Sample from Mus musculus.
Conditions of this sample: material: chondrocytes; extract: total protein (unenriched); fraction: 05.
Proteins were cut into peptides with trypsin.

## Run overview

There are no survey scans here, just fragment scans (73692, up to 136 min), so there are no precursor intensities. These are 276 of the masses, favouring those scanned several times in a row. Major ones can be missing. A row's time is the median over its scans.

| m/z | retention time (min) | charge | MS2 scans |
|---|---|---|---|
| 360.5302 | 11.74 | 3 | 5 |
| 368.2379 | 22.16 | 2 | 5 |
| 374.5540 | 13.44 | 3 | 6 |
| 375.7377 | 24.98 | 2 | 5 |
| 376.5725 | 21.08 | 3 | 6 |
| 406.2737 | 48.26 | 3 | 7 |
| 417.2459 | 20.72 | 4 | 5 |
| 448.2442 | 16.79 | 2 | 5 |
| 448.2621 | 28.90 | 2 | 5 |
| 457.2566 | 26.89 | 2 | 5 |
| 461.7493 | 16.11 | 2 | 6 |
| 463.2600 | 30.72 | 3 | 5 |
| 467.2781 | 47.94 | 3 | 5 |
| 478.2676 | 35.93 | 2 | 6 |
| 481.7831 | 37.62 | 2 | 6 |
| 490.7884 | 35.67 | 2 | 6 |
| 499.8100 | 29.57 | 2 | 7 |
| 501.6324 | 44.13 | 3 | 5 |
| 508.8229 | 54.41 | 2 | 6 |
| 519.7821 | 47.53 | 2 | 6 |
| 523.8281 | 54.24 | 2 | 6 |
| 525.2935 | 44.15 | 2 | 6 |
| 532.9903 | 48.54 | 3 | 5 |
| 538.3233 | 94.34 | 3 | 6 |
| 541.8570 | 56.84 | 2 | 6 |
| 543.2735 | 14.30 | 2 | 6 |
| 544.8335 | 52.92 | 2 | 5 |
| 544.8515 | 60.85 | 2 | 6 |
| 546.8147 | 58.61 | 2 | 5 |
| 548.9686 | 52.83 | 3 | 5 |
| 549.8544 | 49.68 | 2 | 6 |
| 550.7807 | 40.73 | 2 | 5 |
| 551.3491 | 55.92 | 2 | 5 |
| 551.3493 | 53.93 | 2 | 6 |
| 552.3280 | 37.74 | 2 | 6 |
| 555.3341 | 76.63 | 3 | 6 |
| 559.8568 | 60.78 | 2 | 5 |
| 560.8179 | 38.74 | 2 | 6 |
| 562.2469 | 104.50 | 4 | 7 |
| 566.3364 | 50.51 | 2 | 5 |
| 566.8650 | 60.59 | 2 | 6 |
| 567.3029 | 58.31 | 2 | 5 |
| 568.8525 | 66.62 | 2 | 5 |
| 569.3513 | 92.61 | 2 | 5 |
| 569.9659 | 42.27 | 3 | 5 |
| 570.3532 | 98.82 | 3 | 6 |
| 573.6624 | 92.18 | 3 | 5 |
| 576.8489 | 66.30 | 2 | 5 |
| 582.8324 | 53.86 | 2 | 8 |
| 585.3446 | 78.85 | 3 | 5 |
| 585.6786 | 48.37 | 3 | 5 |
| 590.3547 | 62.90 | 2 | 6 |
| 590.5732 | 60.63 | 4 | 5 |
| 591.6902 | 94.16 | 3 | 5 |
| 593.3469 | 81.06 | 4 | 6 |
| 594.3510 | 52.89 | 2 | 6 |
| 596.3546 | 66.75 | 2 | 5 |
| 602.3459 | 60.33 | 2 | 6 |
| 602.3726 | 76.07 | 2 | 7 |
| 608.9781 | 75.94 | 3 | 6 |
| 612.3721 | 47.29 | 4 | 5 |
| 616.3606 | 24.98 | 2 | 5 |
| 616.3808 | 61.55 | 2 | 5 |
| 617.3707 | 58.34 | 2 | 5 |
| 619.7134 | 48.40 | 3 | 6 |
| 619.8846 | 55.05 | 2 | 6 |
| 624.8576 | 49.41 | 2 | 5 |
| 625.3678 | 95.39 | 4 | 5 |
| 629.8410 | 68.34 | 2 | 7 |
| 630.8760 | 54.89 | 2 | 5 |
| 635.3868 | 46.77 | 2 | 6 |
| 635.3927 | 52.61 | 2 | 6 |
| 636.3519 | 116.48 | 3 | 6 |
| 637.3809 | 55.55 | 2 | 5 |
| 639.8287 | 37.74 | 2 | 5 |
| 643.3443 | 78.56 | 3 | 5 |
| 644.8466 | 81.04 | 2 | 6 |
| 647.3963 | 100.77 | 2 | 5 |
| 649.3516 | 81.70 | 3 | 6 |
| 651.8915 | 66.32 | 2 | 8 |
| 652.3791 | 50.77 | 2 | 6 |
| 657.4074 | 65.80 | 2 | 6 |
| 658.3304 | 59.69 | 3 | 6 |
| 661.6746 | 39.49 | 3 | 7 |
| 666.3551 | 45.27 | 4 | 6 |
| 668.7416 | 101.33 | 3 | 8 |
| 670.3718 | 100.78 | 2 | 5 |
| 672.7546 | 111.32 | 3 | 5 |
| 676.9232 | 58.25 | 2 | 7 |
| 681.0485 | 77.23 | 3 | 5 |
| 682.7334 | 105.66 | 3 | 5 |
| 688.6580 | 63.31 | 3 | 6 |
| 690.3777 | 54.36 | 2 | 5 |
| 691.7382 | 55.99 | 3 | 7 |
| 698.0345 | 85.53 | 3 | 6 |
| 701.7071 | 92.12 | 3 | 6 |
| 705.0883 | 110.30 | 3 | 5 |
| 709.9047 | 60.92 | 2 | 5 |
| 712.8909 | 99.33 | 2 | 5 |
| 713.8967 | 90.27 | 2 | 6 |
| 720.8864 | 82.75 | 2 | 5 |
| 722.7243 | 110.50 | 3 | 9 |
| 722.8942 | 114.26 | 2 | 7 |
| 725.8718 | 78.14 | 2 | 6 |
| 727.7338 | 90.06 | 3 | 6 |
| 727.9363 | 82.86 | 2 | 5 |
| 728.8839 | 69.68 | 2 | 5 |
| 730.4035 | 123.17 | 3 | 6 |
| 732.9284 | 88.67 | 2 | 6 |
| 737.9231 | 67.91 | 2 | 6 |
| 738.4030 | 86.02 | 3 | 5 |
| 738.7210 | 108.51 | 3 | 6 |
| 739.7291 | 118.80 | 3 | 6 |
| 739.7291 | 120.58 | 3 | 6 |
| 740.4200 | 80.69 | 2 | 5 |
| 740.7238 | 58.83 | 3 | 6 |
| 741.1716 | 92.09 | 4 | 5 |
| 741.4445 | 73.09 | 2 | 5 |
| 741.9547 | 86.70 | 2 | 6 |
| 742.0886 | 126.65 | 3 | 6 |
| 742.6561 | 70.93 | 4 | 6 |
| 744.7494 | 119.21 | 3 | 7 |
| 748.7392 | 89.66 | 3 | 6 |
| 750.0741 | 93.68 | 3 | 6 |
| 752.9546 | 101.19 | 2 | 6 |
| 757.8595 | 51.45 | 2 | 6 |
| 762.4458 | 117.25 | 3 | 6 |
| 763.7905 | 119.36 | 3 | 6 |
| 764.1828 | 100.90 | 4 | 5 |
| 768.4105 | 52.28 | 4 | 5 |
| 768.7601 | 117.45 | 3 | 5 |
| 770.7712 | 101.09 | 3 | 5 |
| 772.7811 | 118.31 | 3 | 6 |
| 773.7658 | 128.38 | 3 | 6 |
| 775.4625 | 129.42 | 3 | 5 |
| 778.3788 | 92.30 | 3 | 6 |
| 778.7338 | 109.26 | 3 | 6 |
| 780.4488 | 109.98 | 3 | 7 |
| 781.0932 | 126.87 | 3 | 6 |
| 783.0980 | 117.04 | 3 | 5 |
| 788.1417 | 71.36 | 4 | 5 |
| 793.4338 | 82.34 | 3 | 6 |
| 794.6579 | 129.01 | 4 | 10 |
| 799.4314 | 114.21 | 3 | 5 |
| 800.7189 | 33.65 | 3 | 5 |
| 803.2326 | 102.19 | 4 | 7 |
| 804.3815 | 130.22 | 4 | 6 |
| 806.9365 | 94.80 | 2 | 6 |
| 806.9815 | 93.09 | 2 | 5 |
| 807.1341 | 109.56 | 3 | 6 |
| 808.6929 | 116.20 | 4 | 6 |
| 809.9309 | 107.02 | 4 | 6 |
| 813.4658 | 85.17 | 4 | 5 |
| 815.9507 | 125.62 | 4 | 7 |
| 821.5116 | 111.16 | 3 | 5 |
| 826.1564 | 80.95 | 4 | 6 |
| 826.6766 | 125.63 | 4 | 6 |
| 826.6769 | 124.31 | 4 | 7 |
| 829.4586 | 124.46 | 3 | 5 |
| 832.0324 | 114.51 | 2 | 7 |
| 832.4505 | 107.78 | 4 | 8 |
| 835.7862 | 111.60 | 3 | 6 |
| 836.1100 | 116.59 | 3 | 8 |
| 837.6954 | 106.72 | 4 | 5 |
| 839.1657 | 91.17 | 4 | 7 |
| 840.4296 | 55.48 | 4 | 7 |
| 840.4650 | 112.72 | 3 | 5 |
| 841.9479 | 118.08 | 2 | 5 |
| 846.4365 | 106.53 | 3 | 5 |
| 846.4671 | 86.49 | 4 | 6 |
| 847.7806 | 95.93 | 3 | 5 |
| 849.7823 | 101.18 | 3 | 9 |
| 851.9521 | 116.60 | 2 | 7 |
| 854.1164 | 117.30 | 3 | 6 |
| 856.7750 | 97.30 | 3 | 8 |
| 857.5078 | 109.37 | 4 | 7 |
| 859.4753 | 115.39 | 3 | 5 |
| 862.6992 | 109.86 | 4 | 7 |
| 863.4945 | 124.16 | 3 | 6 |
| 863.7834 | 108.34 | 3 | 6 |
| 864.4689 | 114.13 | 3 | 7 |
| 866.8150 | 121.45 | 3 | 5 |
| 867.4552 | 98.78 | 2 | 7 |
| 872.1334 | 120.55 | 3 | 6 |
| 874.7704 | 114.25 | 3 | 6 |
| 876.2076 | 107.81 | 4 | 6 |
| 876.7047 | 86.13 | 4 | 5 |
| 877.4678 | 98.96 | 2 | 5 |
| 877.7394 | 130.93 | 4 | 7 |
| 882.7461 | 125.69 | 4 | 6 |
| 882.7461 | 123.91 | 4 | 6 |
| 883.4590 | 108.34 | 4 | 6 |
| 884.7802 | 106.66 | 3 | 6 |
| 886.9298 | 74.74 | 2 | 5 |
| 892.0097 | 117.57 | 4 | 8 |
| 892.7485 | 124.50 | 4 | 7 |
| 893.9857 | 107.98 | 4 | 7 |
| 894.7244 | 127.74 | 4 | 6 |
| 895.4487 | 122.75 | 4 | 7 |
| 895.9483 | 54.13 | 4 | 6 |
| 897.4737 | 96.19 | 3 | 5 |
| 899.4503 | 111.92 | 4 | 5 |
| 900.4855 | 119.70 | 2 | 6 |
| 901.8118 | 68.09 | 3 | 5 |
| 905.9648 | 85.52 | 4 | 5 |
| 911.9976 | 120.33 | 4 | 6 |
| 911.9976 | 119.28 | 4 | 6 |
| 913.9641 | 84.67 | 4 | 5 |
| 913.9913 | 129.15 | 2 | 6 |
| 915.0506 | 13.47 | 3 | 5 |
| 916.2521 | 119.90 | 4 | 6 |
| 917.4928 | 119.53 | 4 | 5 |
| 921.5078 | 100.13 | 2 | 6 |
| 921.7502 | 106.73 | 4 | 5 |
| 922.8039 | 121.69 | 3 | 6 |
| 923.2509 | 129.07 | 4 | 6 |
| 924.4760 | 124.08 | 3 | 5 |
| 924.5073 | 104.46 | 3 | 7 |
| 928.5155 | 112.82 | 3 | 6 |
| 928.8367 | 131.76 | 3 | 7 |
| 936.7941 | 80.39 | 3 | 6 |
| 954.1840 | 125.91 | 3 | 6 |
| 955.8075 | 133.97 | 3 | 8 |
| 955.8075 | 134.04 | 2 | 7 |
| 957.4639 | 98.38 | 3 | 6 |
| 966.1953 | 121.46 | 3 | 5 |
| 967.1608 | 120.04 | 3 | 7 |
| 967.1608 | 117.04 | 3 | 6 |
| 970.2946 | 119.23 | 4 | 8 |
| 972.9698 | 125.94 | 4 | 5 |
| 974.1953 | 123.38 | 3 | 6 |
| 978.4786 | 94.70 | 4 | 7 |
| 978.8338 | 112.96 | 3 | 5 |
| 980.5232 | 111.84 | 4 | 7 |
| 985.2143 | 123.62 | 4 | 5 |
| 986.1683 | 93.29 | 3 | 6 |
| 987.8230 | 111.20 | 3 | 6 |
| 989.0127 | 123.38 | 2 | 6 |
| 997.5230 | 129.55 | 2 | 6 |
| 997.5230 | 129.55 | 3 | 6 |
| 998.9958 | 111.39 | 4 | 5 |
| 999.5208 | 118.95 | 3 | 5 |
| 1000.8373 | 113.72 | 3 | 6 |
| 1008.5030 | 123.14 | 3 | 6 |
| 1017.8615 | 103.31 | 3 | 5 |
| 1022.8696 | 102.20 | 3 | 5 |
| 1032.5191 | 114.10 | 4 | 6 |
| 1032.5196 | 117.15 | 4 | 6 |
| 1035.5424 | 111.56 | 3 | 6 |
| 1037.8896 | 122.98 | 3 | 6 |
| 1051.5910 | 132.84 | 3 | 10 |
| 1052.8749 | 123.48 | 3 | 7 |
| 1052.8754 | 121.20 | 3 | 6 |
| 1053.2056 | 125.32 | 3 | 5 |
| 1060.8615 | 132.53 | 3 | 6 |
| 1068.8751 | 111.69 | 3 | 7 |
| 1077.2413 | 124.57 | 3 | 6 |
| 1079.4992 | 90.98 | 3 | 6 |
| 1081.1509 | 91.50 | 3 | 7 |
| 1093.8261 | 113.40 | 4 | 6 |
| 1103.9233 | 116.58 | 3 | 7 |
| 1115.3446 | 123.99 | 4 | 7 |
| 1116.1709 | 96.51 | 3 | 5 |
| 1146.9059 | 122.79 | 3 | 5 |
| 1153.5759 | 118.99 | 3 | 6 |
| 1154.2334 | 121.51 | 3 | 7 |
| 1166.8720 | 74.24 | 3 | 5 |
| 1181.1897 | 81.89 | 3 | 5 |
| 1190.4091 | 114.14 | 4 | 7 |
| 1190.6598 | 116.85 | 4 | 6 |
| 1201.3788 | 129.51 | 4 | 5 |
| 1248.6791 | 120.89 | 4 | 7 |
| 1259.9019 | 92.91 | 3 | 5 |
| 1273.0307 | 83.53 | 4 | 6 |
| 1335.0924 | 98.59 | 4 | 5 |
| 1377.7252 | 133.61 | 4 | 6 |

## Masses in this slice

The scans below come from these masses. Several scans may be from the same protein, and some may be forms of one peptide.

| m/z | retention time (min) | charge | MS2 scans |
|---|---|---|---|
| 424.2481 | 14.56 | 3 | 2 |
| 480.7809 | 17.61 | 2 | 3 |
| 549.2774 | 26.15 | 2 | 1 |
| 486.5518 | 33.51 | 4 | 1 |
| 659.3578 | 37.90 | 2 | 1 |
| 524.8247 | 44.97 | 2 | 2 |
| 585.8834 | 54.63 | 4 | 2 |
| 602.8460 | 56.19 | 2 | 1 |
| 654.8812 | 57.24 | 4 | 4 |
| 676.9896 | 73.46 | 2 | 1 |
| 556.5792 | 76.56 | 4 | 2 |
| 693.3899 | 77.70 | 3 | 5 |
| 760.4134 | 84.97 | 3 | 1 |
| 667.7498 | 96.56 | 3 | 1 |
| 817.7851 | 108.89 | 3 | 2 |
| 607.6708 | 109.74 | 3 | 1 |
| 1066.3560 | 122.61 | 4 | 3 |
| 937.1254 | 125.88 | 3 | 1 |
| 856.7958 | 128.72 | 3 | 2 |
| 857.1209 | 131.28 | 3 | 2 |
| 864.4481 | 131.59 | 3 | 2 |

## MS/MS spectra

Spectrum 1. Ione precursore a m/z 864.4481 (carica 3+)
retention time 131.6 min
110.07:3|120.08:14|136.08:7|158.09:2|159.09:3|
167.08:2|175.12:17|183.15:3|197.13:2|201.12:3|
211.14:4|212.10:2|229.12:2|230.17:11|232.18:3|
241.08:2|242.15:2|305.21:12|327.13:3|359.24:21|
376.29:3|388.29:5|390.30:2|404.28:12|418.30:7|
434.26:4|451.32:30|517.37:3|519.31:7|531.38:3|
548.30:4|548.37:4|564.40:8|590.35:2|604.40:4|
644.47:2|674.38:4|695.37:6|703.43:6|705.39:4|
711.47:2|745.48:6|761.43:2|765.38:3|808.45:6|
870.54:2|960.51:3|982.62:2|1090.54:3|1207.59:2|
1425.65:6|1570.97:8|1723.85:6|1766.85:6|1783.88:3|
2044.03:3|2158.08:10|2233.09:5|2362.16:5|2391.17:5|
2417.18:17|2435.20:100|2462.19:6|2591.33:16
Call: [TMTpro]-ENFIPTIVNFSAEEISDAIR plus a sodium ion in place of a proton (+21.982 Da), site not determined, probability 40%; or other, probability 60%
Protein: Cytoplasmic dynein 1 heavy chain 1 (Dync1h1, Q9JHU4), if the peptide is right
Fragment ions:
y1 +R 175.12
y3 +AI 359.24
y6 +ISD 674.38
y16 1783.88
y18 +FI 2044.03
y19 +N 2158.08
b1 +[TMTpro]-E 434.26
b2 +N 548.30
b3 +F 695.37
b4 +I 808.45
b17 2233.09
y1-17 158.09
y16-17 1766.85
parent 2591.33
imm. F 120.08
cleaved tag 305.21

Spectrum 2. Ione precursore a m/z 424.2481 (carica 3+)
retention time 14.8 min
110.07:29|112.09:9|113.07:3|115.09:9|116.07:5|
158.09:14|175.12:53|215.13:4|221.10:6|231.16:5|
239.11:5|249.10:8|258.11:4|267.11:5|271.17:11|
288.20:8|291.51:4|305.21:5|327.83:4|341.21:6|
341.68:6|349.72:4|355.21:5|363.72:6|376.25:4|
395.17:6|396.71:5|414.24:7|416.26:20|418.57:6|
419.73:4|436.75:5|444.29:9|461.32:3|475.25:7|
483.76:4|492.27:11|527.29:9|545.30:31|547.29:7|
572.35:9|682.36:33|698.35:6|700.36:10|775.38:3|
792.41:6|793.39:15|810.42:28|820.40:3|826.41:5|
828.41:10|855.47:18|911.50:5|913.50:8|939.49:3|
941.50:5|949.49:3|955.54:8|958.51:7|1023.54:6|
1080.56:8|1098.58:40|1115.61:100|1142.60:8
Call: [TMTpro]-RQHEQLR, probability 99%
Protein: Cytoplasmic dynein 1 heavy chain 1 (Dync1h1, Q9JHU4)
Fragment ions:
y1 +R 175.12
y2 +L 288.20
y3 +Q 416.26
y4 +E 545.30
y5 +H 682.36
y5^2 341.68
y6 +Q 810.42
b1 +[TMTpro]-R 461.32
b1^2 231.16
b3^2 +QH 363.72
b4 +E 855.47
b5^2 +Q 492.27
y1-17 158.09
y2-17 271.17
y4-18 527.29
y6-18 792.41
y6-17 793.39
y6-18^2 396.71
b2-17 572.35
b3-17^2 355.21
b4-17^2 419.73
b5-17^2 483.76
parent-17^3 418.57
internal HE-28 239.11
internal HE-18 249.10
internal EQ 258.11
internal HE 267.11
internal QHE 395.17
imm. H 110.07
imm. R-17 112.09
cleaved tag 305.21

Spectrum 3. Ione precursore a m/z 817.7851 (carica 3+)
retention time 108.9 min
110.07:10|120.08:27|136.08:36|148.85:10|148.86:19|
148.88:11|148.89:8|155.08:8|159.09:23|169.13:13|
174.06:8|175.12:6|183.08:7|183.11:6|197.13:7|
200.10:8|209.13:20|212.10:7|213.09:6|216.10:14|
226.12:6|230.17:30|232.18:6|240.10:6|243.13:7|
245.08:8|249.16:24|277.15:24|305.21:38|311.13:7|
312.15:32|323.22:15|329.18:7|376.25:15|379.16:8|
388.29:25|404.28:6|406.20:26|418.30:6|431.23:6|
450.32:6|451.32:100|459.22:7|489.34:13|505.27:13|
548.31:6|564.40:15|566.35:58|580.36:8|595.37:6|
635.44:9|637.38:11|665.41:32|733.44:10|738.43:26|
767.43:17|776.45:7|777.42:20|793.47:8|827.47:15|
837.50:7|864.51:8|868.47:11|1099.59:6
Call: unidentified

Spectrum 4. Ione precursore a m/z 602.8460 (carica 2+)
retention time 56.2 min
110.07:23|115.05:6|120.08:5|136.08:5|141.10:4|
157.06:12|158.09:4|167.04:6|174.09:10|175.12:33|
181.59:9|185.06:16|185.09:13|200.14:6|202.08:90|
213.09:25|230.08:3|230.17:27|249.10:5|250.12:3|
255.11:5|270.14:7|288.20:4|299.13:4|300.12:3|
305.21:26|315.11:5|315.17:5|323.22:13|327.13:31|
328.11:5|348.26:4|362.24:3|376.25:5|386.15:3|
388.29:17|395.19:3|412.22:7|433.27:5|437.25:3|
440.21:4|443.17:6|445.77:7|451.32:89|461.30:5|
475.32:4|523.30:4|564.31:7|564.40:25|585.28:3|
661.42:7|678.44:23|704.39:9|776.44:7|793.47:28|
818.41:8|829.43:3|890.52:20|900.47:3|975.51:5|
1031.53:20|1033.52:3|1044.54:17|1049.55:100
Call: SNLPDNLK[TMTpro], probability 99%
Protein: Cytoplasmic dynein 1 heavy chain 1 (Dync1h1, Q9JHU4)
Fragment ions:
y1 +K[TMTpro] 451.32
y2 +L 564.40
y3 +N 678.44
y4 +D 793.47
y5 +P 890.52
y5^2 445.77
b2 +SN 202.08
b3 +L 315.17
b4 +P 412.22
y3-17 661.42
y4-17 776.44
y5-17^2 437.25
b2-17 185.06
b4-17 395.19
a2 174.09
internal PDN 327.13
internal NLPD 440.21
cleaved tag 305.21

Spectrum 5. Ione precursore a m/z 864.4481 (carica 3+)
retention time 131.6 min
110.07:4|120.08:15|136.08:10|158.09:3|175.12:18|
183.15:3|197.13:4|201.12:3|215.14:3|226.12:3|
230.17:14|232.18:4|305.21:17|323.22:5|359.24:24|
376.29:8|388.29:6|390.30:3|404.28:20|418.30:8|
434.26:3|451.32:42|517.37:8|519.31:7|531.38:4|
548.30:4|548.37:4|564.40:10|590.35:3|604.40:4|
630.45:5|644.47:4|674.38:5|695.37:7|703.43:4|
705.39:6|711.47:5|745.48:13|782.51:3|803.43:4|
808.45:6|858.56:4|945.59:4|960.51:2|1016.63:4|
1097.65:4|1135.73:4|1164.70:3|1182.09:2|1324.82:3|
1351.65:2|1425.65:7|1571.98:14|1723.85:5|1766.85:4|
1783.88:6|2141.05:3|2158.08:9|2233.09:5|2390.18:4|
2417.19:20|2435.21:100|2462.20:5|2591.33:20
Call: [TMTpro]-ENFIPTIVNFSAEEISDAIR plus a sodium ion in place of a proton (+21.982 Da), site not determined, probability 40%; or other, probability 60%
Protein: Cytoplasmic dynein 1 heavy chain 1 (Dync1h1, Q9JHU4), if the peptide is right
Fragment ions:
y1 +R 175.12
y3 +AI 359.24
y6 +ISD 674.38
y7 +E 803.43
y16 1783.88
y19 +NFI 2158.08
b1 +[TMTpro]-E 434.26
b2 +N 548.30
b3 +F 695.37
b4 +I 808.45
b17 2233.09
y1-17 158.09
y16-17 1766.85
y19-17 2141.05
parent 2591.33
imm. F 120.08
cleaved tag 305.21

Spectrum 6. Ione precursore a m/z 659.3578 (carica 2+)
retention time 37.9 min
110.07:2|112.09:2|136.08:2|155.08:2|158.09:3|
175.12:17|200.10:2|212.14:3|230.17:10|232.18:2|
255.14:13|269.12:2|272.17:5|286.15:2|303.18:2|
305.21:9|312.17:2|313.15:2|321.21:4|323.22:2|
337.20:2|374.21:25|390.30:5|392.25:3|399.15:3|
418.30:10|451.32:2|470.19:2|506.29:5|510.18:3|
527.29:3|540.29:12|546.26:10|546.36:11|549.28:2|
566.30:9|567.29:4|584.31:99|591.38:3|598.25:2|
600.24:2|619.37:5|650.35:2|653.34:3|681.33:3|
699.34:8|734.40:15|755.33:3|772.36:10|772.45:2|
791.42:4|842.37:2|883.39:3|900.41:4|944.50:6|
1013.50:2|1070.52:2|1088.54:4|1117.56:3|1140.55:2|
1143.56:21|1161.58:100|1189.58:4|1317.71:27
Call: [TMTpro]-IQPEGDAQR, probability 99%
Protein: Complex I assembly factor TIMMDC1, mitochondrial (Timmdc1, Q8BUY5)
Fragment ions:
y1 +R 175.12
y2 +Q 303.18
y3 +A 374.21
y5 +GD 546.26
y7 +PE 772.36
y8 +Q 900.41
b1 +[TMTpro]-I 418.30
b2 +Q 546.36
b4 +PE 772.45
b6 +GD 944.50
y1-17 158.09
y2-17 286.15
y7-17 755.33
y8-17 883.39
a1 390.30
parent-18^2 650.35
parent 1317.71
internal PEGD 399.15
internal PEGDA 470.19
internal PEGDAQ 598.25
imm. R-17 112.09
cleaved tag 305.21

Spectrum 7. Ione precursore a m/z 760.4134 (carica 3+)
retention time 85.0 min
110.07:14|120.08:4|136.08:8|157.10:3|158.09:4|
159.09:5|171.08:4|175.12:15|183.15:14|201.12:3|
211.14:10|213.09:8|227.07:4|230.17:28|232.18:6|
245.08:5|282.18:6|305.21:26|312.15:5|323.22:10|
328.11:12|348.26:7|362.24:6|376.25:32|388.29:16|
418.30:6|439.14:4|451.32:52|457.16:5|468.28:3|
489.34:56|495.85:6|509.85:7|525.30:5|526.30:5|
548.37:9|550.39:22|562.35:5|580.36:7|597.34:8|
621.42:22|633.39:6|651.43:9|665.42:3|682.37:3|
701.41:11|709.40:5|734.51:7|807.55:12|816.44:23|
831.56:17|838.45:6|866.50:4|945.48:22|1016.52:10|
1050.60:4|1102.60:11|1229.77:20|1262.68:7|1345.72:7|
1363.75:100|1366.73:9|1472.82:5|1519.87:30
Call: [TMTpro]-ALPDDEAEDTSPLAVK[TMTpro], probability 99%
Protein: U3 small nucleolar ribonucleoprotein protein MPP10 (Mphosph10, Q810V0)
Fragment ions:
y1 +K[TMTpro] 451.32
y2 +V 550.39
y3 +A 621.42
y4 +L 734.51
y5 +P 831.56
b1 +[TMTpro]-A 376.25
b2 +L 489.34
b4 +PD 701.41
b5 +D 816.44
b6 +E 945.48
b7 +A 1016.52
a1 348.26
internal PLA 282.18
internal PDD 328.11
internal PDDE 457.16
cleaved tag 305.21

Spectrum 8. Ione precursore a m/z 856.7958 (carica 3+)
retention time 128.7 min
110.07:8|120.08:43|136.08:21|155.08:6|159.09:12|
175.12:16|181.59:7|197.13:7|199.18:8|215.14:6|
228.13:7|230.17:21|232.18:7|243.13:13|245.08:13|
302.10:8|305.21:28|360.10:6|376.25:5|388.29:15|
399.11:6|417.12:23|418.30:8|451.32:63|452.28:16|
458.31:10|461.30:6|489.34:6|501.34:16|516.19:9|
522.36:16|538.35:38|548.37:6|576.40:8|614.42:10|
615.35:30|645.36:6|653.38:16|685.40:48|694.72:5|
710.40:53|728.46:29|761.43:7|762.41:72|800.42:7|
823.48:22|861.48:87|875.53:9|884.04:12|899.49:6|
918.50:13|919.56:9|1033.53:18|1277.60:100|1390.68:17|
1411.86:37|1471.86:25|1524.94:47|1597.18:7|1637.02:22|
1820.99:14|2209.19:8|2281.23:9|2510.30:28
Call: [TMTpro]-FYFVGDEDLLEIIGN[Deamidated]SK[TMTpro], probability 99%
Protein: Cytoplasmic dynein 1 heavy chain 1 (Dync1h1, Q9JHU4)
Fragment ions:
y1 +K[TMTpro] 451.32
y2 +S 538.35
y3 +N[Deamidated] 653.38
y4 +G 710.40
y5 +I 823.48
b1 +[TMTpro]-F 452.28
b2 +Y 615.35
b3 +F 762.41
b4 +V 861.48
b5 +G 918.50
b6 +D 1033.53
b8 +ED 1277.60
b9 +L 1390.68
internal LE-28 215.14
internal LE 243.13
internal DE 245.08
internal GDE 302.10
internal DED 360.10
internal GDED 417.12
imm. F 120.08
imm. Y 136.08
cleaved tag 305.21

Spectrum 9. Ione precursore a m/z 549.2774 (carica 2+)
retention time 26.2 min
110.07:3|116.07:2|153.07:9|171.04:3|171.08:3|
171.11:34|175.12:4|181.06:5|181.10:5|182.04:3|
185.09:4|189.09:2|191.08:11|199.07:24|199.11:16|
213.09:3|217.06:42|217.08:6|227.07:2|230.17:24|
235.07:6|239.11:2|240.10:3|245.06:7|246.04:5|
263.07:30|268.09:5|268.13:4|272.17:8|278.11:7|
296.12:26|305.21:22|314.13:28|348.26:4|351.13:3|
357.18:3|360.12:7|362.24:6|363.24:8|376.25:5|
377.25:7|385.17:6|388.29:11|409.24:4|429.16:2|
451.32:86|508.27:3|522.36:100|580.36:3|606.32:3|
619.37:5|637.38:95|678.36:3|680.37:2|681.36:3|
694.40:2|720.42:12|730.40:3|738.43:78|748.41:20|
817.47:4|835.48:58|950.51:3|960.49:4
Call: [Acetyl]-MGETEGK[TMTpro], probability 80%; or other, probability 20%
Protein: Dynein axonemal light chain 4 (Dnal4, Q9DCM4), if the peptide is right
Fragment ions:
y1 +K[TMTpro] 451.32
y3 +EG 637.38
y4 +T 738.43
b3 +[Acetyl]-MGE 360.12
y3-18 619.37
y4-18 720.42
cleaved tag 305.21

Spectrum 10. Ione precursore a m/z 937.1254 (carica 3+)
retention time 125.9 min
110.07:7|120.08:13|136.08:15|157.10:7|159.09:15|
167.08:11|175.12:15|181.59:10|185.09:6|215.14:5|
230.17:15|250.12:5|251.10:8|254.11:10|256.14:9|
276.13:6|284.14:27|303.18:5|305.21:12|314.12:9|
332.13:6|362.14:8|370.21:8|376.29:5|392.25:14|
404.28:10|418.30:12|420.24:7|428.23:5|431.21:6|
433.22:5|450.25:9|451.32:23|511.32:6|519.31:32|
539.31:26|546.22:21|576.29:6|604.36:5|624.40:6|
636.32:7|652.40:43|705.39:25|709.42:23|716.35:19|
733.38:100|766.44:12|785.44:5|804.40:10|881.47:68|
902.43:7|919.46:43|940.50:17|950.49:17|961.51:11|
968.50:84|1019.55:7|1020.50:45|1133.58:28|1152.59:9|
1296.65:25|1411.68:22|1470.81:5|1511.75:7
Call: [TMTpro]-SFLGGDSPSM[Oxidation]VDYLTWPWFQR, probability 99%
Protein: Glutathione S-transferase omega-1 (Gsto1, O09131)
Fragment ions:
y1 +R 175.12
y2 +Q 303.18
y3 +F 450.25
y4 +W 636.32
y5 +P 733.38
y6 +W 919.46
y7 +T 1020.50
y8 +L 1133.58
y9 +Y 1296.65
y10 +D 1411.68
b1 +[TMTpro]-S 392.25
b2 +F 539.31
b3 +L 652.40
b4 +G 709.42
b5 +G 766.44
b6 +D 881.47
b7 +S 968.50
b9 +PS 1152.59
y3-17 433.22
y5-17 716.35
y6-17 902.43
b7-18 950.49
a2 511.32
a3 624.40
a7 940.50
internal SP-28 157.10
internal SP-18 167.08
internal SP 185.09
internal LT 215.14
internal WP-28 256.14
internal FQ 276.13
internal WP 284.14
internal PSM[Oxidation]-18 314.12
internal PSM[Oxidation] 332.13
internal M[Oxidation]VD 362.14
internal PWF 431.21
internal PSM[Oxidation]VD 546.22
imm. F 120.08
imm. Y 136.08
imm. W 159.09
cleaved tag 305.21

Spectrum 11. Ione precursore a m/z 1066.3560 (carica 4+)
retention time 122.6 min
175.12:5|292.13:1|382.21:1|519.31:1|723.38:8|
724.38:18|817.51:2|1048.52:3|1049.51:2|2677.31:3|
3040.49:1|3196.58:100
Call: [TMTpro]-VVSNLPAITMEEVAPVSVSDAALLAPEEIK[TMTpro]EK[TMTpro], probability 60%; or other, probability 40%
Protein: U3 small nucleolar ribonucleoprotein protein MPP10 (Mphosph10, Q810V0), if the peptide is right
Fragment ions:
b5 817.51

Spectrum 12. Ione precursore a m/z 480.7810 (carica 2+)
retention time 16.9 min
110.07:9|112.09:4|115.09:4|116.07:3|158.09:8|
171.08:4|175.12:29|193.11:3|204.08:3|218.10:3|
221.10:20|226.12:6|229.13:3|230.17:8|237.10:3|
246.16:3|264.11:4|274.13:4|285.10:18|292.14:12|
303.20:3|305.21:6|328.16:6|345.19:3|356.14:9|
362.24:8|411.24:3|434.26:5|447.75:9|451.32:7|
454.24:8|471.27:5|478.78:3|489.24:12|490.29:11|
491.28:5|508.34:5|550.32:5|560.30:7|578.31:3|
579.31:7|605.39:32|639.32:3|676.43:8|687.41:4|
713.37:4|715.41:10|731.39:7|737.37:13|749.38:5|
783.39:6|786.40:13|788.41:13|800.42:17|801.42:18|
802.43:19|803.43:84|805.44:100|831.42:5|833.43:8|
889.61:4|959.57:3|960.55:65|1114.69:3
Call: [TMTpro]-GQGAPAR, probability 85%; or other, probability 15%
Protein: Cilia- and flagella-associated protein 298 (Cfap298, Q8BL95)
Fragment ions:
y1 +R 175.12
y2 +A 246.16
y5 +GAP 471.27
b1 +[TMTpro]-G 362.24
b2 +Q 490.29
b5 +GAP 715.41
y1-17 158.09
y2-17 229.13
y5-17 454.24
a5 687.41
parent 960.55
imm. R-17 112.09
cleaved tag 305.21

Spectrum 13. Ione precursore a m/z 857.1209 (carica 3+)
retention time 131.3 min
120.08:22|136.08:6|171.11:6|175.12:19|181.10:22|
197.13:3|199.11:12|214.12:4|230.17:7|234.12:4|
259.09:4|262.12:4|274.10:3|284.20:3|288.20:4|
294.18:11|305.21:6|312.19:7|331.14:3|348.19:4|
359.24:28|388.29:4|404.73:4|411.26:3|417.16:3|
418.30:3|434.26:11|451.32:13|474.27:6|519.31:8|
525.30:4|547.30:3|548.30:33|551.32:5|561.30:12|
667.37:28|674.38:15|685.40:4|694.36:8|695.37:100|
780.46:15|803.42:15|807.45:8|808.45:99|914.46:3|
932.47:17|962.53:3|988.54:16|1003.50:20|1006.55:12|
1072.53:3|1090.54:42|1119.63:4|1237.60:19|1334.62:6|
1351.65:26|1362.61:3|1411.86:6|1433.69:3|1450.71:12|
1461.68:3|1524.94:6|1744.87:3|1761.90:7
Call: [TMTpro]-ENFIPTIVNFSAEEISDAIR, probability 99%
Protein: Cytoplasmic dynein 1 heavy chain 1 (Dync1h1, Q9JHU4)
Fragment ions:
y1 +R 175.12
y2 +I 288.20
y3 +A 359.24
y4 +D 474.27
y5 +S 561.30
y6 +I 674.38
y7 +E 803.42
y8 +E 932.47
y9 +A 1003.50
y10 +S 1090.54
y11 +F 1237.60
y12 +N 1351.65
y13 +V 1450.71
y16 +PTI 1761.90
b1 +[TMTpro]-E 434.26
b2 +N 548.30
b3 +F 695.37
b4 +I 808.45
b6 +PT 1006.55
b7 +I 1119.63
y8-18 914.46
y10-18 1072.53
y12-17 1334.62
y13-17 1433.69
y16-17 1744.87
b6-18 988.54
a3 667.37
a4 780.46
internal PT-28 171.11
internal PT-18 181.10
internal PT 199.11
internal VN 214.12
internal NF-28 234.12
internal EE 259.09
internal NF 262.12
internal SDA 274.10
internal IPT-18 294.18
internal IPT 312.19
internal PTIV 411.26
internal SAEE 417.16
internal PTIVN 525.30
imm. F 120.08
cleaved tag 305.21

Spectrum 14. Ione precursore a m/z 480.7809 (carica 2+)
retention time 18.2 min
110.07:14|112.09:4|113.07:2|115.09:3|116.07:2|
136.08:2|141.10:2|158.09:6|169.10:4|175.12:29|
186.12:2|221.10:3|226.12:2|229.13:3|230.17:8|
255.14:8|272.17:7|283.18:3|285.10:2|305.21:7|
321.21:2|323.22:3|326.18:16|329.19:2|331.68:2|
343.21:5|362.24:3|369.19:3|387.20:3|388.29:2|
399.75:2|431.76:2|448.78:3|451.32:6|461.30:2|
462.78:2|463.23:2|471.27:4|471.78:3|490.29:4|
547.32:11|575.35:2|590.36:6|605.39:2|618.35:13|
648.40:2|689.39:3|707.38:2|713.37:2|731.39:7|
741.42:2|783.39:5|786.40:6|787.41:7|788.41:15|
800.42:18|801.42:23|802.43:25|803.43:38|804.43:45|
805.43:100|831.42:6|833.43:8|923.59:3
The same precursor as scan 12. Recurring here: scan 12's b1, b2, y1 and y5.
Call: [TMTpro]-GQGAPAR, probability 95%
Protein: Cilia- and flagella-associated protein 298 (Cfap298, Q8BL95)
Fragment ions:
y1 +R 175.12
y3 +PA 343.21
y5 +GA 471.27
b1 +[TMTpro]-G 362.24
b2 +Q 490.29
b3 +G 547.32
b4 +A 618.35
y1-17 158.09
y2-17 229.13
y3-17 326.18
a4 590.36
parent-18^2 471.78
imm. R-17 112.09
cleaved tag 305.21

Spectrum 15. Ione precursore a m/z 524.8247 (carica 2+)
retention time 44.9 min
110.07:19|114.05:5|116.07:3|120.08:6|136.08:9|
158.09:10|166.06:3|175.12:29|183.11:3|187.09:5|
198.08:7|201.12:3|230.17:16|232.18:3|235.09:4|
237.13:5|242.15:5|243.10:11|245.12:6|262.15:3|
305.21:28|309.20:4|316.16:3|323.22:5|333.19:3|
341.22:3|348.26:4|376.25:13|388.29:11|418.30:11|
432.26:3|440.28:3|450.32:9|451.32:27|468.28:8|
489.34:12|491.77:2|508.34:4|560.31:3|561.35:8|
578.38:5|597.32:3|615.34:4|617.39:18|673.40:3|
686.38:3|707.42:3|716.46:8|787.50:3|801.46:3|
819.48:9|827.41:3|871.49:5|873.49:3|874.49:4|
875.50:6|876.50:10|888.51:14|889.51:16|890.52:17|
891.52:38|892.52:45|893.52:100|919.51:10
Call: [TMTpro]-AIQVASR, probability 99%
Protein: Pleckstrin (Plek, Q9JHK5)
Fragment ions:
y1 +R 175.12
y2 +S 262.15
y3 +A 333.19
y4 +V 432.26
y5 +Q 560.31
y6 +I 673.40
b1 +[TMTpro]-A 376.25
b2 +I 489.34
b3 +Q 617.39
b4 +V 716.46
b5 +A 787.50
y1-17 158.09
y2-17 245.12
y3-17 316.16
a1 348.26
cleaved tag 305.21

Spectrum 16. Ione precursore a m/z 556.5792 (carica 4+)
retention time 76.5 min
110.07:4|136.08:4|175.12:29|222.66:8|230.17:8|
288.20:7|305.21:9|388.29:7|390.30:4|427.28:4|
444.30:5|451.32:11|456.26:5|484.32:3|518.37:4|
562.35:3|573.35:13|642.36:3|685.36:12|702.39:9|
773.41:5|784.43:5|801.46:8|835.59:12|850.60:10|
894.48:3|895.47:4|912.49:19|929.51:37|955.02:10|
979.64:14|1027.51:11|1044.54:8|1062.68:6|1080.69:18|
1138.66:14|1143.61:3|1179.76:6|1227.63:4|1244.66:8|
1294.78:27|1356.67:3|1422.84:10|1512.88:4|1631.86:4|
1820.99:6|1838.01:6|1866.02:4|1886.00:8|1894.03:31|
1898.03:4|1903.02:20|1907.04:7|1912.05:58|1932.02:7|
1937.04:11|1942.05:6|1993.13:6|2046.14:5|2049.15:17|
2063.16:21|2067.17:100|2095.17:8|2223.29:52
Call: [TMTpro]-IK[TMTpro]ETVDQVEELRR, probability 99%
Protein: Cytoplasmic dynein 1 heavy chain 1 (Dync1h1, Q9JHU4)
Fragment ions:
y1 +R 175.12
y3 +LR 444.30
y3^2 222.66
y4 +E 573.35
y5 +E 702.39
y6 +V 801.46
y7 +Q 929.51
y8 +D 1044.54
y9 +V 1143.61
y10 +T 1244.66
b2 +[TMTpro]-IK[TMTpro] 850.60
b3 +E 979.64
b4 +T 1080.69
b5 +V 1179.76
b6 +D 1294.78
b7 +Q 1422.84
y3-17 427.28
y5-17 685.36
y6-17 784.43
y7-17 912.49
y7-18^2 456.26
y8-17 1027.51
y10-17 1227.63
y11-17 1356.67
b4-18 1062.68
a1 390.30
parent 2223.29
cleaved tag 305.21

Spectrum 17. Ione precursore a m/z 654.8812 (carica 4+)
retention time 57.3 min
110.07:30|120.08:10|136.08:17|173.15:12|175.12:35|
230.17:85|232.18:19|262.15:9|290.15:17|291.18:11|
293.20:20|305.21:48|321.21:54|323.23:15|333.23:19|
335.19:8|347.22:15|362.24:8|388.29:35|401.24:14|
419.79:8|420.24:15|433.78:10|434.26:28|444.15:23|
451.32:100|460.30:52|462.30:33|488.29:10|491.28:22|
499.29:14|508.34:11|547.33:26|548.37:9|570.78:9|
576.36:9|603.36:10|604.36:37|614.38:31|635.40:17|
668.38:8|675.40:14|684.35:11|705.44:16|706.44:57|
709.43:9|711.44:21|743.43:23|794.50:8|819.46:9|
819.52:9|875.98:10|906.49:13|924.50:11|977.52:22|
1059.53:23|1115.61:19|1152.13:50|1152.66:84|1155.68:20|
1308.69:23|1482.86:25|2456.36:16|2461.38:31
Call: [TMTpro]-EK[TMTpro]PK[TMTpro]EDAYEYK[TMTpro], probability 99%
Protein: U3 small nucleolar ribonucleoprotein protein MPP10 (Mphosph10, Q810V0)
Fragment ions:
y1 +K[TMTpro] 451.32
y2 +Y 614.38
y3 +E 743.43
y4 +Y 906.49
y5 +A 977.52
y9^2 875.98
b1 +[TMTpro]-E 434.26
b2^2 +K[TMTpro] 433.78
b6^3 547.33
b9^3 +AYE 668.38
imm. Y 136.08
cleaved tag 305.21

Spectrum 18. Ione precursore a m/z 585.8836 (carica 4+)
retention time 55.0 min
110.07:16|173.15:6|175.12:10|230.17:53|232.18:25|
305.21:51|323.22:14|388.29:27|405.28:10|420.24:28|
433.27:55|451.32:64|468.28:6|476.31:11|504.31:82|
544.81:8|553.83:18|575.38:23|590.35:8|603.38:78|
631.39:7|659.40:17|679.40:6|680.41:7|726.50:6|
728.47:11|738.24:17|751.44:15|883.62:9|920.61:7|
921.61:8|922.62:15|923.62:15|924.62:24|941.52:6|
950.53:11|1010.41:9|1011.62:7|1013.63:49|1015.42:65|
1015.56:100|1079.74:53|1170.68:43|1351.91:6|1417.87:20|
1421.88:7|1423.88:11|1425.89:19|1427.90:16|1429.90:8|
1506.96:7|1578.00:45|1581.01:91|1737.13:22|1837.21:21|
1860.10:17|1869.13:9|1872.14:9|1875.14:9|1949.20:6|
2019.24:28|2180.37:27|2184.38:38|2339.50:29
Call: [TMTpro]-QAVPEK[TMTpro]PVK[TMTpro]K[TMTpro], probability 99%
Protein: Activated RNA polymerase II transcriptional coactivator p15 (Sub1, P11031)
Fragment ions:
y1 +K[TMTpro] 451.32
y2 +K[TMTpro] 883.62
y4 +PV 1079.74
y8 1837.21
b1 +[TMTpro]-Q 433.27
b2 +A 504.31
b3 +V 603.38
b6^2 +PEK[TMTpro] 631.39
a1 405.28
a2 476.31
a3 575.38
internal PEK[TMTpro] 659.40
cleaved tag 305.21

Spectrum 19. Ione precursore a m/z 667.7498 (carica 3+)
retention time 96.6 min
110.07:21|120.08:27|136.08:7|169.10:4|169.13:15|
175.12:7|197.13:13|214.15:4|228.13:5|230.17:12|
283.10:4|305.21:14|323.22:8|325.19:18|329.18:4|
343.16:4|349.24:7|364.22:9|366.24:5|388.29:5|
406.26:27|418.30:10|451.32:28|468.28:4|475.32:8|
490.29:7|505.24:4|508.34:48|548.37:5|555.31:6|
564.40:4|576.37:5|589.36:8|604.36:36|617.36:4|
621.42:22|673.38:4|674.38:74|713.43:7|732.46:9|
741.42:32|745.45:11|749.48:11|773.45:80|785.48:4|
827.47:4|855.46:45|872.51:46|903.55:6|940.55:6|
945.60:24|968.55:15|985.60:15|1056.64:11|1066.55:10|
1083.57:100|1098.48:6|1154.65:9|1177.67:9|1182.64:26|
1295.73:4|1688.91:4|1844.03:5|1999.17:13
Call: [TMTpro]-TPNGVVLAPVQLGK[TMTpro], probability 99%
Protein: Cytoplasmic dynein 1 heavy chain 1 (Dync1h1, Q9JHU4)
Fragment ions:
y1 +K[TMTpro] 451.32
y2 +G 508.34
y3 +L 621.42
y4 +Q 749.48
y6 +PV 945.60
b1 +[TMTpro]-T 406.26
b3 +PN 617.36
b4 +G 674.38
b5 +V 773.45
b6 +V 872.51
b7 +L 985.60
b8 +A 1056.64
y4-17 732.46
a2 475.32
a3 589.36
a5 745.45
internal AP 169.10
internal PV-28 169.13
internal PV 197.13
internal VQ 228.13
internal PVQ 325.19
cleaved tag 305.21

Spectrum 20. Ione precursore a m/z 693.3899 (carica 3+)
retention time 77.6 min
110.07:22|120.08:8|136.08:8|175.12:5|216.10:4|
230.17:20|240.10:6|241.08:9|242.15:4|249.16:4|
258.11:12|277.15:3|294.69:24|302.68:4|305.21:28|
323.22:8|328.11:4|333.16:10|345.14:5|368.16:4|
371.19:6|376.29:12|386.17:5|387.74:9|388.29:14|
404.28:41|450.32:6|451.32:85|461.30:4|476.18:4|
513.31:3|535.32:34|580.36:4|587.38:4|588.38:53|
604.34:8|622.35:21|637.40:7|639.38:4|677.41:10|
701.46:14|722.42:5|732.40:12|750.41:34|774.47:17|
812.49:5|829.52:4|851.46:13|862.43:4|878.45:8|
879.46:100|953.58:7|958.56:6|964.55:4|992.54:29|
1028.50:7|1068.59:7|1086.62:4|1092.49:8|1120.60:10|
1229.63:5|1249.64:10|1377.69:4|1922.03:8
Call: [TMTpro]-VMSQEIQEQLHK[TMTpro], probability 99%
Protein: Cytoplasmic dynein 1 heavy chain 1 (Dync1h1, Q9JHU4)
Fragment ions:
y1 +K[TMTpro] 451.32
y2 +H 588.38
y2^2 294.69
y3 +L 701.46
y4 +Q 829.52
y5 +E 958.56
y6 +Q 1086.62
b1 +[TMTpro]-V 404.28
b2 +M 535.32
b3 +S 622.35
b4 +Q 750.41
b5 +E 879.46
b6 +I 992.54
b7 +Q 1120.60
b8 +E 1249.64
b9 +Q 1377.69
y4-17 812.49
b3-18 604.34
b4-18 732.40
b5-17 862.43
a1 376.29
a4 722.42
a5 851.46
a6 964.55
internal SQ 216.10
internal QE-18 240.10
internal IQ 242.15
internal QE 258.11
internal SQE 345.14
internal QEQ-18 368.16
internal QEI 371.19
internal QEQ 386.17
internal MSQE 476.18
imm. H 110.07
cleaved tag 305.21

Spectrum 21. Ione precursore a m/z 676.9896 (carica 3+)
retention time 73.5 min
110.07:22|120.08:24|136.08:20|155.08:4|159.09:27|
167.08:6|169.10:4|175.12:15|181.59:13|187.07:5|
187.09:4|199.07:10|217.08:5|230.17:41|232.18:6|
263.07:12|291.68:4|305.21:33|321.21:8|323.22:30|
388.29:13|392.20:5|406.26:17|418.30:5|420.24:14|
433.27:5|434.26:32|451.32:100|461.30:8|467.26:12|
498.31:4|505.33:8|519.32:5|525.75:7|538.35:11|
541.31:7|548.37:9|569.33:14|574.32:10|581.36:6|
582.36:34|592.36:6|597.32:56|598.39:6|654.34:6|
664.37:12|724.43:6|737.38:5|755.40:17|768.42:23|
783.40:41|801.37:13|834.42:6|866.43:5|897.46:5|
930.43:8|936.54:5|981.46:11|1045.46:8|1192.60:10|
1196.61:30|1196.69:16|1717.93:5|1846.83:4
Call: [TMTpro]-EYWM[Oxidation]DSEGEMK[TMTpro], probability 99%
Protein: Activated RNA polymerase II transcriptional coactivator p15 (Sub1, P11031)
Fragment ions:
y1 +K[TMTpro] 451.32
y2 +M 582.36
y2^2 291.68
y4 +GE 768.42
y5 +E 897.46
b1 +[TMTpro]-E 434.26
b2 +Y 597.32
b3 +W 783.40
b4 +M[Oxidation] 930.43
b5 +D 1045.46
b4-64 866.43
b5-64 981.46
a1 406.26
a2 569.33
a3 755.40
internal EG 187.07
internal SE-18 199.07
internal SE 217.08
internal M[Oxidation]D 263.07
imm. Y 136.08
imm. W 159.09
cleaved tag 305.21

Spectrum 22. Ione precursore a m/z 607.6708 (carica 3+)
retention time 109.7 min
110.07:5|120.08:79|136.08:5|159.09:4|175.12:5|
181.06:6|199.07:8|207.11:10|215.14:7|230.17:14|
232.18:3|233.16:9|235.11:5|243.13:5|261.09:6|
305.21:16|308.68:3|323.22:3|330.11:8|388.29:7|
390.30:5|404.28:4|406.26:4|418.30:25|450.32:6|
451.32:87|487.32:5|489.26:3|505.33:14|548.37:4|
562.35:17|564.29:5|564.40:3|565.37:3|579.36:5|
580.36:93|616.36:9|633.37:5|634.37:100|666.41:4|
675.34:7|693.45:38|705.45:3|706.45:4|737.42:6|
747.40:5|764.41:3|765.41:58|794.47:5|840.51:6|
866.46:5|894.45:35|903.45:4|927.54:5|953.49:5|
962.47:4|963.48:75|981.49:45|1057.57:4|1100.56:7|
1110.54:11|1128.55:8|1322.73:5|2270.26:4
Call: [TMTpro]-LSEMESFLEK[TMTpro], probability 99%
Protein: U3 small nucleolar ribonucleoprotein protein MPP10 (Mphosph10, Q810V0)
Fragment ions:
y1 +K[TMTpro] 451.32
y2 +E 580.36
y3 +L 693.45
y4 +F 840.51
y5 +S 927.54
b1 +[TMTpro]-L 418.30
b2 +S 505.33
b3 +E 634.37
b4 +M 765.41
b5 +E 894.45
b6 +S 981.49
b7 +F 1128.55
y2-18 562.35
b2-18 487.32
b3-18 616.36
b4-18 747.40
b6-18 963.48
b7-18 1110.54
a1 390.30
a4 737.42
a5 866.46
a6 953.49
a7 1100.56
internal SF-28 207.11
internal LE-28 215.14
internal SF 235.11
internal LE 243.13
internal EM 261.09
imm. F 120.08
cleaved tag 305.21

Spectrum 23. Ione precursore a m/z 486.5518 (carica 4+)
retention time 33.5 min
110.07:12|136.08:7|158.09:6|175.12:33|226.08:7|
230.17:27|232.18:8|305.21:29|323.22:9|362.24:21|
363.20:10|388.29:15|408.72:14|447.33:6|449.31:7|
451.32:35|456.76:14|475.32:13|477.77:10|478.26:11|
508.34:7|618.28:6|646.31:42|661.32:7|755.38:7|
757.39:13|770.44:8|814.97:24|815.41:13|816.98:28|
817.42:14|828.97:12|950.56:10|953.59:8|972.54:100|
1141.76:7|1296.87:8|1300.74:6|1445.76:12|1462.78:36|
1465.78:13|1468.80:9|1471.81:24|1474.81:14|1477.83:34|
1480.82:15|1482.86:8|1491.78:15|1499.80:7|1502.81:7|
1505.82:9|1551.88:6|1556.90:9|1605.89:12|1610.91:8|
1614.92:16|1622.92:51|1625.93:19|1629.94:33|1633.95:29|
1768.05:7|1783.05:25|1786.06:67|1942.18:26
Call: [TMTpro]-K[TMTpro]QK[TMTpro]PGETSR, probability 90%
Protein: Activated RNA polymerase II transcriptional coactivator p15 (Sub1, P11031)
Fragment ions:
y1 +R 175.12
y3 +TS 363.20
y6 +PGE 646.31
y1-17 158.09
cleaved tag 305.21

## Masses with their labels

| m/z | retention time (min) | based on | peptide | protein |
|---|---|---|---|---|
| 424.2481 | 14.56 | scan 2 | [TMTpro]-RQHEQLR | Dync1h1 |
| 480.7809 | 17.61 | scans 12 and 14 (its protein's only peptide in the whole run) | [TMTpro]-GQGAPAR | Cfap298 (rests on one peptide) |
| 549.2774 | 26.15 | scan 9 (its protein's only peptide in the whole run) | [Acetyl]-MGETEGK[TMTpro] (uncertain) | Dnal4, if the peptide is right (rests on one peptide) |
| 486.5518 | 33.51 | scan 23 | [TMTpro]-K[TMTpro]QK[TMTpro]PGETSR | Sub1 |
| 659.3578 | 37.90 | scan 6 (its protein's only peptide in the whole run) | [TMTpro]-IQPEGDAQR | Timmdc1 (rests on one peptide) |
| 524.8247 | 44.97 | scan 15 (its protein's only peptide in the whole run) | [TMTpro]-AIQVASR | Plek (rests on one peptide) |
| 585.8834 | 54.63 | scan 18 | [TMTpro]-QAVPEK[TMTpro]PVK[TMTpro]K[TMTpro] | Sub1 |
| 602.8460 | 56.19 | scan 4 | SNLPDNLK[TMTpro] | Dync1h1 |
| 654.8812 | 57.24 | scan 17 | [TMTpro]-EK[TMTpro]PK[TMTpro]EDAYEYK[TMTpro] | Mphosph10 |
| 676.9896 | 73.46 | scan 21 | [TMTpro]-EYWM[Oxidation]DSEGEMK[TMTpro] | Sub1 |
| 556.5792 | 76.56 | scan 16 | [TMTpro]-IK[TMTpro]ETVDQVEELRR | Dync1h1 |
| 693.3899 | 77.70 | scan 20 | [TMTpro]-VMSQEIQEQLHK[TMTpro] | Dync1h1 |
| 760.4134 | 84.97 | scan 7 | [TMTpro]-ALPDDEAEDTSPLAVK[TMTpro] | Mphosph10 |
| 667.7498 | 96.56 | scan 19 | [TMTpro]-TPNGVVLAPVQLGK[TMTpro] | Dync1h1 |
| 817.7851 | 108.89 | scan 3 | not assigned | - |
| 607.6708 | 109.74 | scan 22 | [TMTpro]-LSEMESFLEK[TMTpro] | Mphosph10 |
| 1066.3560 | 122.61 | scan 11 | [TMTpro]-VVSNLPAITMEEVAPVSVSDAALLAPEEIK[TMTpro]EK[TMTpro] (uncertain) | Mphosph10, if the peptide is right |
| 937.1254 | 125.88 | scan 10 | [TMTpro]-SFLGGDSPSM[Oxidation]VDYLTWPWFQR | Gsto1 |
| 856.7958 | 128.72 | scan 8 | [TMTpro]-FYFVGDEDLLEIIGN[Deamidated]SK[TMTpro] | Dync1h1 |
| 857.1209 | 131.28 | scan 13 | [TMTpro]-ENFIPTIVNFSAEEISDAIR | Dync1h1 |
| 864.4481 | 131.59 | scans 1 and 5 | [TMTpro]-ENFIPTIVNFSAEEISDAIR with a sodium ion in place of a proton (+21.982 Da); the site is not settled (only a guess) | Dync1h1, if the peptide is right |

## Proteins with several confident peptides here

- Scans 2, 4, 8, 13, 16, 19 and 20: 7 peptides of Cytoplasmic dynein 1 heavy chain 1 (Dync1h1, Q9JHU4). These scans cover residues 469-475, 1627-1643, 2024-2031, 2642-2655, 3206-3218, 3253-3264 and 3343-3362 of its 4644 residues. Scans 1 and 5 may belong here too.
- Scans 7, 17 and 22: 3 peptides of U3 small nucleolar ribonucleoprotein protein MPP10 (Mphosph10, Q810V0). These scans cover residues 208-217, 336-351 and 446-456 of its 681 residues. Scan 11 may belong here too.
- Scans 18, 21 and 23: 3 peptides of Activated RNA polymerase II transcriptional coactivator p15 (Sub1, P11031). These scans cover residues 30-47 and 87-97 of its 127 residues.